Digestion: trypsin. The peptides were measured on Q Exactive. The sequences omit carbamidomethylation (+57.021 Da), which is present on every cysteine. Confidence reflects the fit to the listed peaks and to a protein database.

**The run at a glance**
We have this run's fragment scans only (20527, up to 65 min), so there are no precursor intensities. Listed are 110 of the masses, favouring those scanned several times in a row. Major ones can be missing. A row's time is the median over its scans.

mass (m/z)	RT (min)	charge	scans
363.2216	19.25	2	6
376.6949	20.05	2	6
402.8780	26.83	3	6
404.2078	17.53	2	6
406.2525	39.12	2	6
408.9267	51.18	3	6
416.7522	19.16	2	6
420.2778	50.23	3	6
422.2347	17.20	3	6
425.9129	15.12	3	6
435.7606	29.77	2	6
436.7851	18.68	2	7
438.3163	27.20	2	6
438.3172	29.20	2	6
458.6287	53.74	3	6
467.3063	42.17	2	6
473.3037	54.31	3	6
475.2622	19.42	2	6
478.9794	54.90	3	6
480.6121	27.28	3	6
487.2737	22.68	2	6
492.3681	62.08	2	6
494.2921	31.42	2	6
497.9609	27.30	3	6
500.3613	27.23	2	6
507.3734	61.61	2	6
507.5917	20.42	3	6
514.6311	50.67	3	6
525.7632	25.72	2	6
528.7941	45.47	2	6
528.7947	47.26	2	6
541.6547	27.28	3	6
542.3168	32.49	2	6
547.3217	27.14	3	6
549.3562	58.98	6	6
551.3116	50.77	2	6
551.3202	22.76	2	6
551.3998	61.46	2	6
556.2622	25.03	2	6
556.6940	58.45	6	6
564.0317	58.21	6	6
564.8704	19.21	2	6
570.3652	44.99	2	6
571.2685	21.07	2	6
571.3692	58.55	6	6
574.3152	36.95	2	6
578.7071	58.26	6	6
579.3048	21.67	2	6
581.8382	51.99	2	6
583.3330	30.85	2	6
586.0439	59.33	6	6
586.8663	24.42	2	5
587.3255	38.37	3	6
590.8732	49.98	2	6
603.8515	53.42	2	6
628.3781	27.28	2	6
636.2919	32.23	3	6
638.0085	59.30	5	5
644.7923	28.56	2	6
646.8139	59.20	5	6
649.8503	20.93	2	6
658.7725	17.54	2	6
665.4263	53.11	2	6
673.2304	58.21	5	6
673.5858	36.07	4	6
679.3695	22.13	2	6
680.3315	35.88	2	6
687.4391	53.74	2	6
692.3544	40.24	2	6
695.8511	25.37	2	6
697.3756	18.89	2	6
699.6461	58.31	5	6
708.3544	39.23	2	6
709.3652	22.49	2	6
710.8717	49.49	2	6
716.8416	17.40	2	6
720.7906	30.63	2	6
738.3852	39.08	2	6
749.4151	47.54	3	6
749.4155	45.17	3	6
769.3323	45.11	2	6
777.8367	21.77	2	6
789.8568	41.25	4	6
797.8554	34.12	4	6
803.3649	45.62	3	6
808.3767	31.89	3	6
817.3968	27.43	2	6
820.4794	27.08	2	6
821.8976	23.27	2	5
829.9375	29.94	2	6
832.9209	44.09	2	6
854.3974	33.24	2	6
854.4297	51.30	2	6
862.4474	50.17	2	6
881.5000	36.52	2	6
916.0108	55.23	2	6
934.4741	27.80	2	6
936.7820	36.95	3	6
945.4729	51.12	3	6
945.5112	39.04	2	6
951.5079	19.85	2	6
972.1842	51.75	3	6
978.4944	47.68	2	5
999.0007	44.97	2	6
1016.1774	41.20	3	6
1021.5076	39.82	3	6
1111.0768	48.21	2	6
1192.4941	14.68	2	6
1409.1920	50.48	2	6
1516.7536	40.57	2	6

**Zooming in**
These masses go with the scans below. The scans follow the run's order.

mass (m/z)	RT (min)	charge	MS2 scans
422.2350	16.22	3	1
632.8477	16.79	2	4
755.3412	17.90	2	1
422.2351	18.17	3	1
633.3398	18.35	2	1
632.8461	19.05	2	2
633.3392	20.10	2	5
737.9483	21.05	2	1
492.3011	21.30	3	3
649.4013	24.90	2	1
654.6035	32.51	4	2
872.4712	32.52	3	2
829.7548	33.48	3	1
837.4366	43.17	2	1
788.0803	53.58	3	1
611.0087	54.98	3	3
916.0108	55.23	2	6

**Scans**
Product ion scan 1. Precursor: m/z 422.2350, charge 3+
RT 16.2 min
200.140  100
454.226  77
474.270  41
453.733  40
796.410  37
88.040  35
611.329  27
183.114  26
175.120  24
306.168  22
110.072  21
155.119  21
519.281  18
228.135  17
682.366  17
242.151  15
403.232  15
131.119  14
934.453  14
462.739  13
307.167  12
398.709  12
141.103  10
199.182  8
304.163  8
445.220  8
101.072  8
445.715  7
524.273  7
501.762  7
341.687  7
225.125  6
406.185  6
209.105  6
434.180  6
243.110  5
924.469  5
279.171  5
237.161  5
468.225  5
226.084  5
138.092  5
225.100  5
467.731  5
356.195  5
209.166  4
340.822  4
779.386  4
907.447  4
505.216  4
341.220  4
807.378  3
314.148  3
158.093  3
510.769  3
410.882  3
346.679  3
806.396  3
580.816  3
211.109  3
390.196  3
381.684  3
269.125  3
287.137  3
ID: NLIQNAHAVER
Estimated confidence: 0.99
Assigned peaks: 101.072 is imm(Q), 110.072 is imm(H), 158.093 is y1-NH3, 175.120 is y1, 200.140 is a2, 209.105 is internal AH, 211.109 is b2-NH3, 228.135 is b2, 242.151 is internal IQ, 243.110 is internal QN, 287.137 is y2-NH3, 304.163 is y2, 306.168 is y5(2+), 314.148 is internal QNA, 341.220 is b3, 341.687 is y6(2+), 356.195 is internal IQN, 390.196 is y7-NH3(2+), 398.709 is y7(2+), 403.232 is y3, 453.733 is y8-H2O(2+), 454.226 is y8-NH3(2+), 462.739 is y8(2+), 474.270 is y4, 510.769 is y9-NH3(2+), 519.281 is y9(2+), 611.329 is y5, 682.366 is y6, 779.386 is y7-NH3, 796.410 is y7, 907.447 is y8-NH3, 924.469 is y8

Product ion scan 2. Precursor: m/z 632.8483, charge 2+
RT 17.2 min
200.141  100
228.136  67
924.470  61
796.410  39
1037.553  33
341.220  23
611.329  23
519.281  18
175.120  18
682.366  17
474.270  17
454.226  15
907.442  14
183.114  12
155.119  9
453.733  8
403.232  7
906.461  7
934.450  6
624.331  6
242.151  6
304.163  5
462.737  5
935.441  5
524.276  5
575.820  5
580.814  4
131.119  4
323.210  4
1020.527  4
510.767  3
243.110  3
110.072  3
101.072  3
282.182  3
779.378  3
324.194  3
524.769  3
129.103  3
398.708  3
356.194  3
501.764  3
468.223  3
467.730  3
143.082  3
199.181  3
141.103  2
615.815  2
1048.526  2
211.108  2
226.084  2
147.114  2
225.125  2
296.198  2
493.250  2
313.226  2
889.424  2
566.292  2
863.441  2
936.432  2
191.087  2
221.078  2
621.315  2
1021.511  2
The same neutral mass as scan 1, at another charge. The peaks in common include that scan's y4, y5, y6, y7, y7(2+), y8, y8(2+) and y9(2+).
ID: NLIQNAHAVER
Estimated confidence: 0.99
Assigned peaks: 101.072 is imm(Q), 110.072 is imm(H), 175.120 is y1, 200.141 is a2, 211.108 is b2-NH3, 228.136 is b2, 242.151 is internal IQ, 243.110 is internal QN, 304.163 is y2, 313.226 is a3, 323.210 is b3-H2O, 324.194 is b3-NH3, 341.220 is b3, 356.194 is internal IQN, 398.708 is y7(2+), 403.232 is y3, 453.733 is y8-H2O(2+), 454.226 is y8-NH3(2+), 462.737 is y8(2+), 474.270 is y4, 510.767 is y9-NH3(2+), 519.281 is y9(2+), 566.292 is b5-NH3, 575.820 is y10(2+), 611.329 is y5, 624.331 is prec-NH3(2+), 682.366 is y6, 779.378 is y7-NH3, 796.410 is y7, 906.461 is y8-H2O, 907.442 is y8-NH3, 924.470 is y8, 1020.527 is y9-NH3, 1037.553 is y9

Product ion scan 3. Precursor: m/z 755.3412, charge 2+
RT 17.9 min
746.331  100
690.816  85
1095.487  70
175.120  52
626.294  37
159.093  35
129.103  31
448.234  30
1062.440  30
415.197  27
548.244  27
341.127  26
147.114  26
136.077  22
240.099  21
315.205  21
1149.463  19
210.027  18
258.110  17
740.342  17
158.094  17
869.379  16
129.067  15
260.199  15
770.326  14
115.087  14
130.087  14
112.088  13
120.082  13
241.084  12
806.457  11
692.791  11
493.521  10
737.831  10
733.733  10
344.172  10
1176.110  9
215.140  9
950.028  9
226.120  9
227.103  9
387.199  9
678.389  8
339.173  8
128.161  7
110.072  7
ID: EERPEEYESWR
Estimated confidence: 0.99
Assigned peaks: 112.088 is imm(R-NH3), 136.077 is imm(Y), 158.094 is y1-NH3, 159.093 is imm(W), 175.120 is y1, 227.103 is internal PE, 241.084 is b2-H2O, 344.172 is y2-NH3, 387.199 is a3, 415.197 is b3, 448.234 is y3, 548.244 is y8(2+), 626.294 is y9(2+), 690.816 is y10(2+), 740.342 is y5, 746.331 is prec-H2O(2+), 770.326 is b6, 869.379 is y6, 1062.440 is b8, 1095.487 is y8, 1149.463 is b9

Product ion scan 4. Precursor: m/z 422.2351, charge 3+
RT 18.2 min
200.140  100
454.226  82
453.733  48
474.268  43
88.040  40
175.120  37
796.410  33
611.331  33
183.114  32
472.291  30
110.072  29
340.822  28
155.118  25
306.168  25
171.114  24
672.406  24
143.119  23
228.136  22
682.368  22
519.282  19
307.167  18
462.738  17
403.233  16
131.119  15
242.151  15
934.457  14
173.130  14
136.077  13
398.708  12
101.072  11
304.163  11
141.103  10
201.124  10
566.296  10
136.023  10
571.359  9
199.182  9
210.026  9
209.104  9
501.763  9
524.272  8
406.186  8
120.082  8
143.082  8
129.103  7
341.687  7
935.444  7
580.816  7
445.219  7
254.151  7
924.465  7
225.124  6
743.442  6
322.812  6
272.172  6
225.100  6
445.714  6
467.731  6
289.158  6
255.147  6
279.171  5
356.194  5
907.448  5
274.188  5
The same precursor as scan 1, but 2 min later. The peaks in common include that scan's y5(2+), y6, y6(2+), y7, y7(2+), y8, y8(2+) and y9(2+).
ID: NLIQNAHAVER
Estimated confidence: 0.99
Assigned peaks: 101.072 is imm(Q), 110.072 is imm(H), 143.119 is internal AV-CO, 171.114 is internal AV, 175.120 is y1, 200.140 is a2, 209.104 is internal AH, 228.136 is b2, 242.151 is internal IQ, 304.163 is y2, 306.168 is y5(2+), 341.687 is y6(2+), 356.194 is internal IQN, 398.708 is y7(2+), 403.233 is y3, 453.733 is y8-H2O(2+), 454.226 is y8-NH3(2+), 462.738 is y8(2+), 474.268 is y4, 519.282 is y9(2+), 566.296 is b5-NH3, 611.331 is y5, 682.368 is y6, 796.410 is y7, 907.448 is y8-NH3, 924.465 is y8

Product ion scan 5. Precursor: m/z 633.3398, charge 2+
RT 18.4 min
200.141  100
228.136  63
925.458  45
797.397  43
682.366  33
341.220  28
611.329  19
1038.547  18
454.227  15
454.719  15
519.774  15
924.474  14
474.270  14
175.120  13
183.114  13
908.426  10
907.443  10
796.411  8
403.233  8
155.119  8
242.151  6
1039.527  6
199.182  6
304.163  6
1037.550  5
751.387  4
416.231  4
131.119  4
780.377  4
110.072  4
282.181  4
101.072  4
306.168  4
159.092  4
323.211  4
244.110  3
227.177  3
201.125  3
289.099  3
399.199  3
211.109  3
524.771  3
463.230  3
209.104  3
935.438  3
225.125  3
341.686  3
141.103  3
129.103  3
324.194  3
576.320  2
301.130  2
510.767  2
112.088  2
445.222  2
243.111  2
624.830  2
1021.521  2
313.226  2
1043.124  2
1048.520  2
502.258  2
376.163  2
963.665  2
Relative to scan 4, the neutral mass is about 0.98 Da heavier. Recurring here: that scan's y1, y2, y3, y4, y5, y5(2+), y6 and y6(2+). Shifted by that mass, divided by the ion's charge: scan 4's y7 to 797.397, y7(2+) to 399.199, y8 to 925.458, y8(2+) to 463.230, y9(2+) to 519.774.
ID: NLIQN(deam)AHAVER
Estimated confidence: 0.99
Assigned peaks: 101.072 is imm(Q), 110.072 is imm(H), 112.088 is imm(R-NH3), 175.120 is y1, 199.182 is internal LI-CO, 200.141 is a2, 209.104 is internal AH, 211.109 is b2-NH3, 227.177 is internal LI, 228.136 is b2, 242.151 is internal IQ, 304.163 is y2, 306.168 is y5(2+), 313.226 is a3, 323.211 is b3-H2O, 324.194 is b3-NH3, 341.220 is b3, 341.686 is y6(2+), 399.199 is y7(2+), 403.233 is y3, 454.227 is y8-H2O(2+), 454.719 is y8-NH3(2+), 463.230 is y8(2+), 474.270 is y4, 510.767 is y9-H2O(2+), 519.774 is y9(2+), 576.320 is y10(2+), 611.329 is y5, 624.830 is prec-NH3(2+), 682.366 is y6, 797.397 is y7, 907.443 is y8-H2O, 908.426 is y8-NH3, 925.458 is y8, 1021.521 is y9-NH3, 1038.547 is y9

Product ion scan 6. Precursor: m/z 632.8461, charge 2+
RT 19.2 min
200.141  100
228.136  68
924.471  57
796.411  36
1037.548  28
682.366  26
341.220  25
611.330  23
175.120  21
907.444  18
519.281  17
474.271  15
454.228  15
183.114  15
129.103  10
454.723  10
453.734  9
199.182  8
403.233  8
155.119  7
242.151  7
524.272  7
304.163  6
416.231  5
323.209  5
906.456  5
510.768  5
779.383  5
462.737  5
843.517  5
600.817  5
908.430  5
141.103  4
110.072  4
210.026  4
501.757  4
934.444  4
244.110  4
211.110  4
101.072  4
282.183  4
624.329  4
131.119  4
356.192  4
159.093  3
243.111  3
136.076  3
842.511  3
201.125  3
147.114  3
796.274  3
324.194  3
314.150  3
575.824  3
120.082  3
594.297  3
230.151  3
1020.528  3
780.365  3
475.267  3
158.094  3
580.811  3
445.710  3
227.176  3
The same precursor as scan 2, but 2 min later. Recurring here: that scan's y5, y6, y7, y8, y8(2+), y9, y9(2+) and y10(2+).
ID: NLIQNAHAVER
Estimated confidence: 0.99
Assigned peaks: 101.072 is imm(Q), 110.072 is imm(H), 158.094 is y1-NH3, 175.120 is y1, 199.182 is internal LI-CO, 200.141 is a2, 211.110 is b2-NH3, 227.176 is internal LI, 228.136 is b2, 242.151 is internal IQ, 243.111 is internal QN, 304.163 is y2, 314.150 is internal QNA, 323.209 is b3-H2O, 324.194 is b3-NH3, 341.220 is b3, 356.192 is internal IQN, 403.233 is y3, 453.734 is y8-H2O(2+), 454.228 is y8-NH3(2+), 462.737 is y8(2+), 474.271 is y4, 510.768 is y9-NH3(2+), 519.281 is y9(2+), 575.824 is y10(2+), 594.297 is y5-NH3, 611.330 is y5, 624.329 is prec-NH3(2+), 682.366 is y6, 779.383 is y7-NH3, 796.411 is y7, 906.456 is y8-H2O, 907.444 is y8-NH3, 924.471 is y8, 1020.528 is y9-NH3, 1037.548 is y9

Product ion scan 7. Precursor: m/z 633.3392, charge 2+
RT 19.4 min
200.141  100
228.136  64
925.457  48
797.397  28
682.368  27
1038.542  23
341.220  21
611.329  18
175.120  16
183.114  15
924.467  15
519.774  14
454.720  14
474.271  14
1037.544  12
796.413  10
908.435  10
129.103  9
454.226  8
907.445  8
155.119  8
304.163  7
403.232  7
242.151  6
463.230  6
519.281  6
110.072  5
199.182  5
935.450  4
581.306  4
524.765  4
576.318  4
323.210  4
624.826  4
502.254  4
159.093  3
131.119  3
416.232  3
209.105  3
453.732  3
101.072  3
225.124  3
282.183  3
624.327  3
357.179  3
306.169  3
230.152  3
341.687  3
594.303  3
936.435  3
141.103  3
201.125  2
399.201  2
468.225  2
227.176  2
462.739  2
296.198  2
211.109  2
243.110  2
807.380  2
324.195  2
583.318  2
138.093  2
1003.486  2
The same precursor as scan 5. The peaks in common include scan 5's y6(2+), y7, y7(2+), y8, y8(2+), y9, y9(2+) and y10(2+).
ID: NLIQN(deam)AHAVER
Estimated confidence: 0.98
Assigned peaks: 101.072 is imm(Q), 110.072 is imm(H), 175.120 is y1, 199.182 is internal LI-CO, 200.141 is a2, 209.105 is internal AH, 211.109 is b2-NH3, 227.176 is internal LI, 228.136 is b2, 242.151 is internal IQ, 304.163 is y2, 306.169 is y5(2+), 323.210 is b3-H2O, 324.195 is b3-NH3, 341.220 is b3, 341.687 is y6(2+), 357.179 is internal IQN(deam), 399.201 is y7(2+), 403.232 is y3, 454.226 is y8-H2O(2+), 454.720 is y8-NH3(2+), 463.230 is y8(2+), 474.271 is y4, 519.774 is y9(2+), 576.318 is y10(2+), 594.303 is y5-NH3, 611.329 is y5, 624.327 is prec-H2O(2+), 624.826 is prec-NH3(2+), 682.368 is y6, 797.397 is y7, 907.445 is y8-H2O, 908.435 is y8-NH3, 925.457 is y8, 1038.542 is y9

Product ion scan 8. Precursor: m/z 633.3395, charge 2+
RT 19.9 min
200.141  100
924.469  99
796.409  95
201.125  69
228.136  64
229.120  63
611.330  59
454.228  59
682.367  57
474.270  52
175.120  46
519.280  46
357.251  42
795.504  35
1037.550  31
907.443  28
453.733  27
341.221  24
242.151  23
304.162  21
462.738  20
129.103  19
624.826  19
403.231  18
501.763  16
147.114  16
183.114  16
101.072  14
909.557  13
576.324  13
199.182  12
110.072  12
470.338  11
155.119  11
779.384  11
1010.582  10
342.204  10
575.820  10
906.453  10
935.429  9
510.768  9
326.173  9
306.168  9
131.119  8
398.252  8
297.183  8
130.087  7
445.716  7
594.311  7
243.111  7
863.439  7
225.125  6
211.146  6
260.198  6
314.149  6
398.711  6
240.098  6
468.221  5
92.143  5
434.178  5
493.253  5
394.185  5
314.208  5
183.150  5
The same precursor as scan 5. A modification may sit on another residue here, which would move the fragments between the two sites. Recurring here: scan 5's y1, y2, y3, y4, y5, y5(2+) and y6.
ID: N(deam)LIQNAHAVER
Estimated confidence: 0.98
Assigned peaks: 101.072 is imm(Q), 110.072 is imm(H), 175.120 is y1, 201.125 is a2, 229.120 is b2, 242.151 is internal IQ, 243.111 is internal QN, 304.162 is y2, 306.168 is y5(2+), 314.149 is internal QNA, 314.208 is a3, 342.204 is b3, 394.185 is internal NAHA, 398.711 is y7(2+), 403.231 is y3, 453.733 is y8-H2O(2+), 454.228 is y8-NH3(2+), 462.738 is y8(2+), 474.270 is y4, 510.768 is y9-NH3(2+), 519.280 is y9(2+), 575.820 is y10(2+), 576.324 is y10(2+)+i, 611.330 is y5, 624.826 is prec-NH3(2+), 682.367 is y6, 779.384 is y7-NH3, 796.409 is y7, 863.439 is b8, 906.453 is y8-H2O, 907.443 is y8-NH3, 924.469 is y8, 1037.550 is y9

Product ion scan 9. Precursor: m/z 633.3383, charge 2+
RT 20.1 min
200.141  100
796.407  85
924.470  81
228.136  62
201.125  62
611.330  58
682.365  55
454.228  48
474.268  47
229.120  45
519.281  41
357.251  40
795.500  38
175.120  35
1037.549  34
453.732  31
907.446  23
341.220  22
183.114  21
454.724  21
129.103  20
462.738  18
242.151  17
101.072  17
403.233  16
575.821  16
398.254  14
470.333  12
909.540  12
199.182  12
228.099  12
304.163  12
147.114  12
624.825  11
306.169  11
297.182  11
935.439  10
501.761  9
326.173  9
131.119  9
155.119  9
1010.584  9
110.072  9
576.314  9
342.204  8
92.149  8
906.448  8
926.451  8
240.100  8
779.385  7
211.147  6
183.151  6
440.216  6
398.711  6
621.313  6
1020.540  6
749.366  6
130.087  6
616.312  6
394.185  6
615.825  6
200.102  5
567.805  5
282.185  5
The same precursor as scan 7. A modification may sit on another residue here, which would move the fragments between the two sites. The peaks in common include that scan's y1, y2, y3, y4, y5, y5(2+) and y6.
ID: N(deam)LIQNAHAVER
Estimated confidence: 0.95
Assigned peaks: 101.072 is imm(Q), 110.072 is imm(H), 175.120 is y1, 201.125 is a2, 229.120 is b2, 242.151 is internal IQ, 304.163 is y2, 306.169 is y5(2+), 342.204 is b3, 394.185 is internal NAHA, 398.711 is y7(2+), 403.233 is y3, 453.732 is y8-H2O(2+), 454.228 is y8-NH3(2+), 462.738 is y8(2+), 474.268 is y4, 519.281 is y9(2+), 575.821 is y10(2+), 611.330 is y5, 624.825 is prec-NH3(2+), 682.365 is y6, 779.385 is y7-NH3, 796.407 is y7, 906.448 is y8-H2O, 907.446 is y8-NH3, 924.470 is y8, 1020.540 is y9-NH3, 1037.549 is y9

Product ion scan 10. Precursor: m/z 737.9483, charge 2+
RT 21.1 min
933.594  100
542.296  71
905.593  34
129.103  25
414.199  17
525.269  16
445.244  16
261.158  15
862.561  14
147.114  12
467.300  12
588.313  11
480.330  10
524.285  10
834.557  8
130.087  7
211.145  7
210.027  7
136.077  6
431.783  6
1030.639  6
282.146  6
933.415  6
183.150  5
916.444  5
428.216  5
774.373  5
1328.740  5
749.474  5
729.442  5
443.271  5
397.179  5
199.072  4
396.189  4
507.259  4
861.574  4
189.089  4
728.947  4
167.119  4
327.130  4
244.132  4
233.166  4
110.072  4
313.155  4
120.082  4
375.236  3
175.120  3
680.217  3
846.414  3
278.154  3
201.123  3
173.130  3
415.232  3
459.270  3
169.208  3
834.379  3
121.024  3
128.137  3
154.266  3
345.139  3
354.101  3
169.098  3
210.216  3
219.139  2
ID: PIIRPATLAPPSNK
Estimated confidence: 0.90
Assigned peaks: 129.103 is y1-H2O, 130.087 is y1-NH3, 147.114 is y1, 169.098 is internal PA, 183.150 is a2, 211.145 is b2, 244.132 is y2-NH3, 261.158 is y2, 282.146 is internal PPS, 375.236 is b7(2+), 396.189 is internal PPSN, 428.216 is y4-NH3, 431.783 is b8(2+), 445.244 is y4, 467.300 is b9(2+), 480.330 is b4, 524.285 is y5-H2O, 525.269 is y5-NH3, 542.296 is y5, 728.947 is prec-H2O(2+), 729.442 is prec-NH3(2+), 749.474 is b7, 834.557 is a8, 862.561 is b8, 905.593 is a9, 933.594 is b9, 1030.639 is b10

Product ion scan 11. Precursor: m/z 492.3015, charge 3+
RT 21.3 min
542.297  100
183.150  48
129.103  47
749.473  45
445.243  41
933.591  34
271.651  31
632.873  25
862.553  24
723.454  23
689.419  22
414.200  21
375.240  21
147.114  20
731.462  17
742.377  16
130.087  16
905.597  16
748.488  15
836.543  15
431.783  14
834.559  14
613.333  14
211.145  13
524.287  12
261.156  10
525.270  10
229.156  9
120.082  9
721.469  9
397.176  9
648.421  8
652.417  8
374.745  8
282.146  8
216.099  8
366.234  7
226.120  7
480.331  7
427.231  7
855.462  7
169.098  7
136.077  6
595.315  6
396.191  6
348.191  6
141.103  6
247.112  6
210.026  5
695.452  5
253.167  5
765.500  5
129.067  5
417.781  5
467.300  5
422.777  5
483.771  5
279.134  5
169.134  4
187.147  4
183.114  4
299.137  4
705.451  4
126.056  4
Same neutral mass as scan 10, at another charge and at about the same time. Shared peaks include that scan's b8, b8(2+), b9, b9(2+), y1, y2, y4 and y5.
ID: PIIRPATLAPPSNK
Estimated confidence: 0.90
Assigned peaks: 129.103 is y1-H2O, 130.087 is y1-NH3, 141.103 is internal PA-CO, 147.114 is y1, 169.098 is internal PA, 183.150 is a2, 211.145 is b2, 261.156 is y2, 271.651 is y5(2+), 282.146 is internal PPS, 299.137 is internal PSN, 348.191 is y3, 366.234 is b7-H2O(2+), 375.240 is b7(2+), 396.191 is internal PPSN, 422.777 is b8-H2O(2+), 427.231 is y4-H2O, 431.783 is b8(2+), 445.243 is y4, 467.300 is b9(2+), 480.331 is b4, 524.287 is y5-H2O, 525.270 is y5-NH3, 542.297 is y5, 595.315 is y6-H2O, 613.333 is y6, 632.873 is y12(2+), 648.421 is b6, 689.419 is y13(2+), 731.462 is b7-H2O, 749.473 is b7, 834.559 is a8, 862.553 is b8, 905.597 is a9, 933.591 is b9

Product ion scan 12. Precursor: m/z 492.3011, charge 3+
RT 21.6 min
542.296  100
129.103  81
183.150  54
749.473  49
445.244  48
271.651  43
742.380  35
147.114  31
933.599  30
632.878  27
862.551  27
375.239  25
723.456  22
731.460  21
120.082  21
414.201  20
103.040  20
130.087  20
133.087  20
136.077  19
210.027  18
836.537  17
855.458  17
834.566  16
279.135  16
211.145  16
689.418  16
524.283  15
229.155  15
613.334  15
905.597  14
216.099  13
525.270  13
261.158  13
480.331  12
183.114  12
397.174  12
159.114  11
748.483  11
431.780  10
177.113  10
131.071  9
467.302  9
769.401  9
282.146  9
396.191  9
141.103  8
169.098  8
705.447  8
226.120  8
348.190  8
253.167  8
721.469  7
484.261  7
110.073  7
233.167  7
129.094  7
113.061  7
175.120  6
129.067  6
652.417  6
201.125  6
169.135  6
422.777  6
The same neutral mass as scan 10, in a different charge state. Recurring here: that scan's b8, b8(2+), b9, b9(2+), y1, y2, y4 and y5.
ID: PIIRPATLAPPSNK
Estimated confidence: 0.90
Assigned peaks: 129.103 is y1-H2O, 130.087 is y1-NH3, 141.103 is internal PA-CO, 147.114 is y1, 169.098 is internal PA, 183.150 is a2, 211.145 is b2, 261.158 is y2, 271.651 is y5(2+), 282.146 is internal PPS, 348.190 is y3, 375.239 is b7(2+), 396.191 is internal PPSN, 422.777 is b8-H2O(2+), 431.780 is b8(2+), 445.244 is y4, 467.302 is b9(2+), 480.331 is b4, 524.283 is y5-H2O, 525.270 is y5-NH3, 542.296 is y5, 613.334 is y6, 632.878 is y12(2+), 689.418 is y13(2+), 731.460 is b7-H2O, 749.473 is b7, 834.566 is a8, 862.551 is b8, 905.597 is a9, 933.599 is b9

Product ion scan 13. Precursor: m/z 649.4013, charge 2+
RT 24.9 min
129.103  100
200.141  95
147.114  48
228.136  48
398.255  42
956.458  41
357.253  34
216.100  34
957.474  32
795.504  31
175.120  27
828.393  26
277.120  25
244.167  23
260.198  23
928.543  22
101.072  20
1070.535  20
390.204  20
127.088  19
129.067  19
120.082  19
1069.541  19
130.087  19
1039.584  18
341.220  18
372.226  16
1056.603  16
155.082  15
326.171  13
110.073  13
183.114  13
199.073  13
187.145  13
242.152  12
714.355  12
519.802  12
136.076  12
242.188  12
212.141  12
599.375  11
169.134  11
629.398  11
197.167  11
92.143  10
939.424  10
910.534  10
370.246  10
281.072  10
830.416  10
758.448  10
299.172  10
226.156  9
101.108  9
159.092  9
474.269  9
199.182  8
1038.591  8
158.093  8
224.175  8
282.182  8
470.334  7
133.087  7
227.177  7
ID: KIQGLELQQIK
Estimated confidence: 0.99
Assigned peaks: 101.072 is imm(Q), 101.108 is a1, 129.103 is y1-H2O, 130.087 is y1-NH3, 147.114 is y1, 224.175 is b2-H2O, 242.188 is b2, 260.198 is y2, 370.246 is b3, 519.802 is b9(2+), 629.398 is y5, 758.448 is y6, 910.534 is b8, 928.543 is y8, 1038.591 is b9, 1039.584 is y9-NH3, 1056.603 is y9

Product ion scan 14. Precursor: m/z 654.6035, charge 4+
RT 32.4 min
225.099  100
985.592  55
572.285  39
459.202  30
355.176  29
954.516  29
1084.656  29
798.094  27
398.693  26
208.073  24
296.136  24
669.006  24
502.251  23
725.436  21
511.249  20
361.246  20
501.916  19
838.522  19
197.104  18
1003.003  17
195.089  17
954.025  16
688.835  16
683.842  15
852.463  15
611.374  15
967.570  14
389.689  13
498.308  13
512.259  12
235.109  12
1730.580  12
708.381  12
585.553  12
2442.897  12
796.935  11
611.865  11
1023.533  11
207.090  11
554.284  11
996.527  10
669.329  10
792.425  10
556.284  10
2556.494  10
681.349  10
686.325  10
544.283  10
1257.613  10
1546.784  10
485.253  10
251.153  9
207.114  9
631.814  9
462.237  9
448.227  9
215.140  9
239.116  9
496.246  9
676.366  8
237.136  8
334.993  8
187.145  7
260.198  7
ID: SHAYIHSVQFSHHVFLNLHTLK
Estimated confidence: 0.99
Assigned peaks: 187.145 is internal TL-CO, 197.104 is a2, 207.090 is b2-H2O, 207.114 is internal AY-CO, 215.140 is internal TL, 225.099 is b2, 235.109 is internal AY, 237.136 is internal HV, 239.116 is internal HT, 251.153 is internal IH, 260.198 is y2, 296.136 is b3, 355.176 is b6(2+), 361.246 is y3, 389.689 is b7-H2O(2+), 398.693 is b7(2+), 448.227 is b8(2+), 459.202 is b4, 462.237 is internal SVQF, 485.253 is internal HAYI, 498.308 is y4, 511.249 is b13(3+), 512.259 is b9(2+), 572.285 is b5, 669.006 is b17(3+), 688.835 is b12-H2O(2+), 725.436 is y6, 796.935 is y13(2+), 838.522 is y7, 852.463 is y14-NH3(2+), 954.025 is y16(2+), 967.570 is y8-H2O, 985.592 is y8, 1003.003 is b17(2+), 1084.656 is y9, 1257.613 is b11

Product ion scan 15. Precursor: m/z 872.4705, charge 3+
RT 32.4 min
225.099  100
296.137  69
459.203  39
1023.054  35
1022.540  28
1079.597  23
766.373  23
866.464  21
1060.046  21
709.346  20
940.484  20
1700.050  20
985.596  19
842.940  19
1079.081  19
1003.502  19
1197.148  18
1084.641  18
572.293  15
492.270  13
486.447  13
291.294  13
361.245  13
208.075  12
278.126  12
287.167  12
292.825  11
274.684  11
Same neutral mass as scan 14, in a different charge state and at about the same time. Shared peaks include scan 14's b2, b3, b4, b5, y3, y8 and y9.
ID: SHAYIHSVQFSHHVFLNLHTLK
Estimated confidence: 0.90
Assigned peaks: 225.099 is b2, 278.126 is b3-H2O, 296.137 is b3, 361.245 is y3, 459.203 is b4, 572.293 is b5, 709.346 is b6, 766.373 is b13(2+), 866.464 is prec-H2O(3+), 985.596 is y8, 1022.540 is y17(2+), 1079.081 is y18(2+), 1084.641 is y9

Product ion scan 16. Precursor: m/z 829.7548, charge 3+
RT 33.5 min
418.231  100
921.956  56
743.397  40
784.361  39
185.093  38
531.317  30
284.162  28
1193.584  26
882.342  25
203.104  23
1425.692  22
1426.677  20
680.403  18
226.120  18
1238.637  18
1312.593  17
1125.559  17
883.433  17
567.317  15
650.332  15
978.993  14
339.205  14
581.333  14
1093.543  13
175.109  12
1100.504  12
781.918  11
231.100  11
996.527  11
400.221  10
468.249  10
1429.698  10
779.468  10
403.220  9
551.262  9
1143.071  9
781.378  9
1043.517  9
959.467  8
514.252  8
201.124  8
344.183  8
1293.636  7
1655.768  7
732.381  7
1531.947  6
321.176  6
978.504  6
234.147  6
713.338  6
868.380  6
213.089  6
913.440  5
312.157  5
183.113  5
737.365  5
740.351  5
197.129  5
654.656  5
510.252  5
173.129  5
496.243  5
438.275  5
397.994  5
ID: TTVTELPQTSHVSFSEPDIPSSK
Estimated confidence: 0.99
Assigned peaks: 173.129 is internal TV-CO, 175.109 is a2, 183.113 is internal TV-H2O, 185.093 is b2-H2O, 201.124 is internal TV, 203.104 is b2, 213.089 is internal PD, 226.120 is internal PQ, 231.100 is internal TE, 234.147 is y2, 284.162 is b3-H2O, 321.176 is y3, 339.205 is internal LPQ, 344.183 is internal TEL, 400.221 is y4-H2O, 403.220 is b4, 418.231 is y4, 468.249 is internal ELPQ, 514.252 is b5-H2O, 531.317 is y5, 551.262 is internal PQTSH, 650.332 is internal PQTSHV, 743.397 is y7, 913.440 is y17-NH3(2+), 921.956 is y17(2+), 959.467 is y9, 978.504 is y18(2+), 1093.543 is y20(2+), 1143.071 is y21(2+), 1193.584 is y11, 1429.698 is y13

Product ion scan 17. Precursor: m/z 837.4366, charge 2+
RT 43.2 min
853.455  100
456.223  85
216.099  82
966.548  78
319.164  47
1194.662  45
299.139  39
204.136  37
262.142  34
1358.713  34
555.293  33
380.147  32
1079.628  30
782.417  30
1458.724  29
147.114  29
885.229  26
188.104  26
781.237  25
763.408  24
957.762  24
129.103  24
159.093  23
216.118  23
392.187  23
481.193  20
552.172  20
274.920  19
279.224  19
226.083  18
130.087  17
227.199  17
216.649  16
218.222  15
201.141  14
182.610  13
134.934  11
ID: NTTYDLIANIVHDGK
Estimated confidence: 0.99
Assigned peaks: 129.103 is y1-H2O, 130.087 is y1-NH3, 147.114 is y1, 188.104 is a2, 204.136 is y2, 216.099 is b2, 299.139 is b3-H2O, 319.164 is y3, 380.147 is internal TYD, 392.187 is internal YDL, 456.223 is y4, 481.193 is internal TTYD, 555.293 is y5, 782.417 is y7, 853.455 is y8, 966.548 is y9, 1079.628 is y10, 1194.662 is y11

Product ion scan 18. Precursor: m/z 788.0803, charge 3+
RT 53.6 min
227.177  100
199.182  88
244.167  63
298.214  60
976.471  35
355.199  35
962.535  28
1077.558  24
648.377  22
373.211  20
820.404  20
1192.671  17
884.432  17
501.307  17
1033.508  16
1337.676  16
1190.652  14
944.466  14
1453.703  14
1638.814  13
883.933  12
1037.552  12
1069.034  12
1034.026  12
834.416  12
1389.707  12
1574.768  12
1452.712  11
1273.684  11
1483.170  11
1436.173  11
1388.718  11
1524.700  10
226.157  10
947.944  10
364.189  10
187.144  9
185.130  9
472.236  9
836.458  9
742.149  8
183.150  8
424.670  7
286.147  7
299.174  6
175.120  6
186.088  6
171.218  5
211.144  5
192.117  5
ID: LLALGQGAWDM(ox)IDSQVFKEPK
Estimated confidence: 0.99
Assigned peaks: 185.130 is internal LA, 186.088 is internal GQ, 199.182 is a2, 226.157 is y2-H2O, 227.177 is b2, 244.167 is y2, 298.214 is b3, 299.174 is internal LGQ, 355.199 is y3-H2O, 373.211 is y3, 501.307 is y4, 648.377 is y5, 883.933 is y15(2+), 884.432 is y15(2+)+i, 944.466 is y17-CH4SO(2+), 962.535 is y8, 976.471 is y17(2+), 1077.558 is y9, 1190.652 is y10, 1273.684 is y11-CH4SO, 1337.676 is y11, 1388.718 is y12-CH4SO, 1452.712 is y12, 1453.703 is y12+i

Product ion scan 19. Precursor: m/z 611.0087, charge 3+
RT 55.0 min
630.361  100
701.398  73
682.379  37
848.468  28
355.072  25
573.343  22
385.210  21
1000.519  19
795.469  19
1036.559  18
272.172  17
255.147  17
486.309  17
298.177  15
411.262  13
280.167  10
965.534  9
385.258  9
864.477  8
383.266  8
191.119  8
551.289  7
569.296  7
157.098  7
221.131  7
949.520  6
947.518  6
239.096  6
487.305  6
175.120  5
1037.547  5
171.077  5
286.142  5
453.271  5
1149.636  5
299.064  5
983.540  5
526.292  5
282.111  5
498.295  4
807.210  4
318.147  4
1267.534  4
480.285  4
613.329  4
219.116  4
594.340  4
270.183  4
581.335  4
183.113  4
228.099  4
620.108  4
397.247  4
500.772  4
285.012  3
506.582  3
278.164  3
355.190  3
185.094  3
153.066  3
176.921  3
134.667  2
ID: VGLDPSLISTFAGSTIPR
Estimated confidence: 0.50
Competing matches: VGLDPSLISTFAGSTLPR, probability 0.50
These differ only by I and L, which have the same mass.
Assigned peaks, taking the likeliest candidate: 157.098 is b2, 175.120 is y1, 185.094 is internal PS, 191.119 is internal FA-CO, 219.116 is internal FA, 255.147 is y2-NH3, 270.183 is b3, 272.172 is y2, 278.164 is y5-H2O(2+), 280.167 is internal PSL-H2O, 286.142 is internal GLD, 298.177 is internal PSL, 385.210 is b4, 385.258 is y3, 411.262 is internal PSLI, 486.309 is y4, 498.295 is internal PSLIS, 551.289 is b6-H2O, 569.296 is b6, 573.343 is y5, 613.329 is y6-NH3, 630.361 is y6, 682.379 is b7, 701.398 is y7, 795.469 is b8, 848.468 is y8, 864.477 is b9-H2O, 949.520 is y9, 965.534 is b10-H2O, 983.540 is b10, 1036.559 is y10, 1149.636 is y11

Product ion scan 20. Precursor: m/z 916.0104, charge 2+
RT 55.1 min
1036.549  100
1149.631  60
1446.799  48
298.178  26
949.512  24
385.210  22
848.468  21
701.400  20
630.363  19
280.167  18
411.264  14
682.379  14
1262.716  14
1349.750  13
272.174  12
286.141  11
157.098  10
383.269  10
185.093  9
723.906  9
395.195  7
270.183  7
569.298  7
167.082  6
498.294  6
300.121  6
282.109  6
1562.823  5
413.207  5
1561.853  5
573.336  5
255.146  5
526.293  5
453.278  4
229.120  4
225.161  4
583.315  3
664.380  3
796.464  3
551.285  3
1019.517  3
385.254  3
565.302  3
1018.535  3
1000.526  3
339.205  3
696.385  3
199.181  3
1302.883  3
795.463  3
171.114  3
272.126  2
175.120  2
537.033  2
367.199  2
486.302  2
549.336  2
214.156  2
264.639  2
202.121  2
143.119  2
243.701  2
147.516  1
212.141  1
ID: VGLDPSLISTFAGSTIPR
Estimated confidence: 0.50
Competing matches: VGLDPSLISTFAGSTLPR, probability 0.50
These differ only by I and L, which have the same mass.
Assigned peaks, taking the likeliest candidate: 143.119 is internal GL-CO, 157.098 is b2, 167.082 is internal PS-H2O, 171.114 is internal GL, 175.120 is y1, 185.093 is internal PS, 229.120 is internal LD, 255.146 is y2-NH3, 270.183 is b3, 272.174 is y2, 280.167 is internal PSL-H2O, 282.109 is internal DPS-H2O, 286.141 is internal GLD, 298.178 is internal PSL, 300.121 is internal DPS, 367.199 is b4-H2O, 385.210 is b4, 385.254 is y3, 411.264 is internal PSLI, 413.207 is internal LDPS, 486.302 is y4, 498.294 is internal PSLIS, 551.285 is b6-H2O, 569.298 is b6, 573.336 is y5, 630.363 is y6, 664.380 is b7-H2O, 682.379 is b7, 701.400 is y7, 723.906 is y14(2+), 795.463 is b8, 848.468 is y8, 949.512 is y9, 1018.535 is y10-H2O, 1019.517 is y10-NH3, 1036.549 is y10, 1149.631 is y11, 1262.716 is y12, 1349.750 is y13, 1446.799 is y14, 1561.853 is y15

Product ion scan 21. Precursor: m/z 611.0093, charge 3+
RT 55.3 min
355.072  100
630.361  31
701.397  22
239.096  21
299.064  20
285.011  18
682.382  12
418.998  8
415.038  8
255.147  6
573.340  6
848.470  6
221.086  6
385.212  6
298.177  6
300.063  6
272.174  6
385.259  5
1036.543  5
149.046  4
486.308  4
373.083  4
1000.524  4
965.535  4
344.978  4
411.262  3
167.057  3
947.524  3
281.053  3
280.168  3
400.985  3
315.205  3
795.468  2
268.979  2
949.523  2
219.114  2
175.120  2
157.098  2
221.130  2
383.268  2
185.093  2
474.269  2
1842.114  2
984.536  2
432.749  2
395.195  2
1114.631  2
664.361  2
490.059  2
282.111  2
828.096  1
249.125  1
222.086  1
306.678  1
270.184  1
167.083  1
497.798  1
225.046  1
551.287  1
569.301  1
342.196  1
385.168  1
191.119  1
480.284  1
ID: VGLDPSLISTFAGSTIPR
Estimated confidence: 0.50
Competing matches: VGLDPSLISTFAGSTLPR, probability 0.50
These differ only by I and L, which have the same mass.
Assigned peaks, taking the likeliest candidate: 157.098 is b2, 175.120 is y1, 255.147 is y2-NH3, 270.184 is b3, 272.174 is y2, 280.168 is internal PSL-H2O, 298.177 is internal PSL, 306.678 is y6-H2O(2+), 342.196 is y7-H2O(2+), 385.212 is b4, 385.259 is y3, 411.262 is internal PSLI, 486.308 is y4, 551.287 is b6-H2O, 569.301 is b6, 573.340 is y5, 630.361 is y6, 682.382 is b7, 701.397 is y7, 795.468 is b8, 848.470 is y8, 949.523 is y9, 965.535 is b10-H2O, 1036.543 is y10

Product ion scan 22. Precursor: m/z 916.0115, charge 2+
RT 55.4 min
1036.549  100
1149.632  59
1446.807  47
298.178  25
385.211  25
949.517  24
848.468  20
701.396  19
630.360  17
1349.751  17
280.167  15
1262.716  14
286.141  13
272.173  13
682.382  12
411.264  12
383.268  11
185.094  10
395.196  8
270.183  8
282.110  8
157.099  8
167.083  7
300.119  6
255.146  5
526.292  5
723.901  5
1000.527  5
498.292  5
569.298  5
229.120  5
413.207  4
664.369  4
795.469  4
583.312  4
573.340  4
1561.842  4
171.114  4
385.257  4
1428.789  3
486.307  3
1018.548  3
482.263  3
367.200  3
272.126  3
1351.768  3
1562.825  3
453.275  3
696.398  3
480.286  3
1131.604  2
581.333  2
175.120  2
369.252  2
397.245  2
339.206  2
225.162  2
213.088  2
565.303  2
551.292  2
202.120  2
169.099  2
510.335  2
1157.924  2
ID: VGLDPSLISTFAGSTIPR
Estimated confidence: 0.50
Competing matches: VGLDPSLISTFAGSTLPR, probability 0.50
These differ only by I and L, which have the same mass.
Assigned peaks, taking the likeliest candidate: 157.099 is b2, 167.083 is internal PS-H2O, 171.114 is internal GL, 175.120 is y1, 185.094 is internal PS, 213.088 is internal DP, 229.120 is internal LD, 255.146 is y2-NH3, 270.183 is b3, 272.173 is y2, 280.167 is internal PSL-H2O, 282.110 is internal DPS-H2O, 286.141 is internal GLD, 298.178 is internal PSL, 300.119 is internal DPS, 367.200 is b4-H2O, 385.211 is b4, 385.257 is y3, 411.264 is internal PSLI, 413.207 is internal LDPS, 482.263 is b5, 486.307 is y4, 498.292 is internal PSLIS, 551.292 is b6-H2O, 569.298 is b6, 573.340 is y5, 630.360 is y6, 664.369 is b7-H2O, 682.382 is b7, 701.396 is y7, 723.901 is y14(2+), 795.469 is b8, 848.468 is y8, 949.517 is y9, 1018.548 is y10-H2O, 1036.549 is y10, 1149.632 is y11, 1262.716 is y12, 1349.751 is y13, 1428.789 is y14-H2O, 1446.807 is y14, 1561.842 is y15

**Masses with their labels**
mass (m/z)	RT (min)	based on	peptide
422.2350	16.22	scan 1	NLIQNAHAVER
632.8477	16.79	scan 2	NLIQNAHAVER
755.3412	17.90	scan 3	EERPEEYESWR
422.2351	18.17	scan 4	NLIQNAHAVER
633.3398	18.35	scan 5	NLIQN(deam)AHAVER
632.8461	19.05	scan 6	NLIQNAHAVER
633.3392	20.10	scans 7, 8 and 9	N(deam)LIQNAHAVER
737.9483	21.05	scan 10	PIIRPATLAPPSNK
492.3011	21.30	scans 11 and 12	PIIRPATLAPPSNK
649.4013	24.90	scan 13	KIQGLELQQIK
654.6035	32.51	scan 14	SHAYIHSVQFSHHVFLNLHTLK
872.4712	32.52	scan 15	SHAYIHSVQFSHHVFLNLHTLK
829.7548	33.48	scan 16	TTVTELPQTSHVSFSEPDIPSSK
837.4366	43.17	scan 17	NTTYDLIANIVHDGK
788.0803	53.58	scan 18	LLALGQGAWDM(ox)IDSQVFKEPK
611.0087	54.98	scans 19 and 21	VGLDPSLISTFAGSTIPR (I or L uncertain)
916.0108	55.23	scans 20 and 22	VGLDPSLISTFAGSTIPR (I or L uncertain)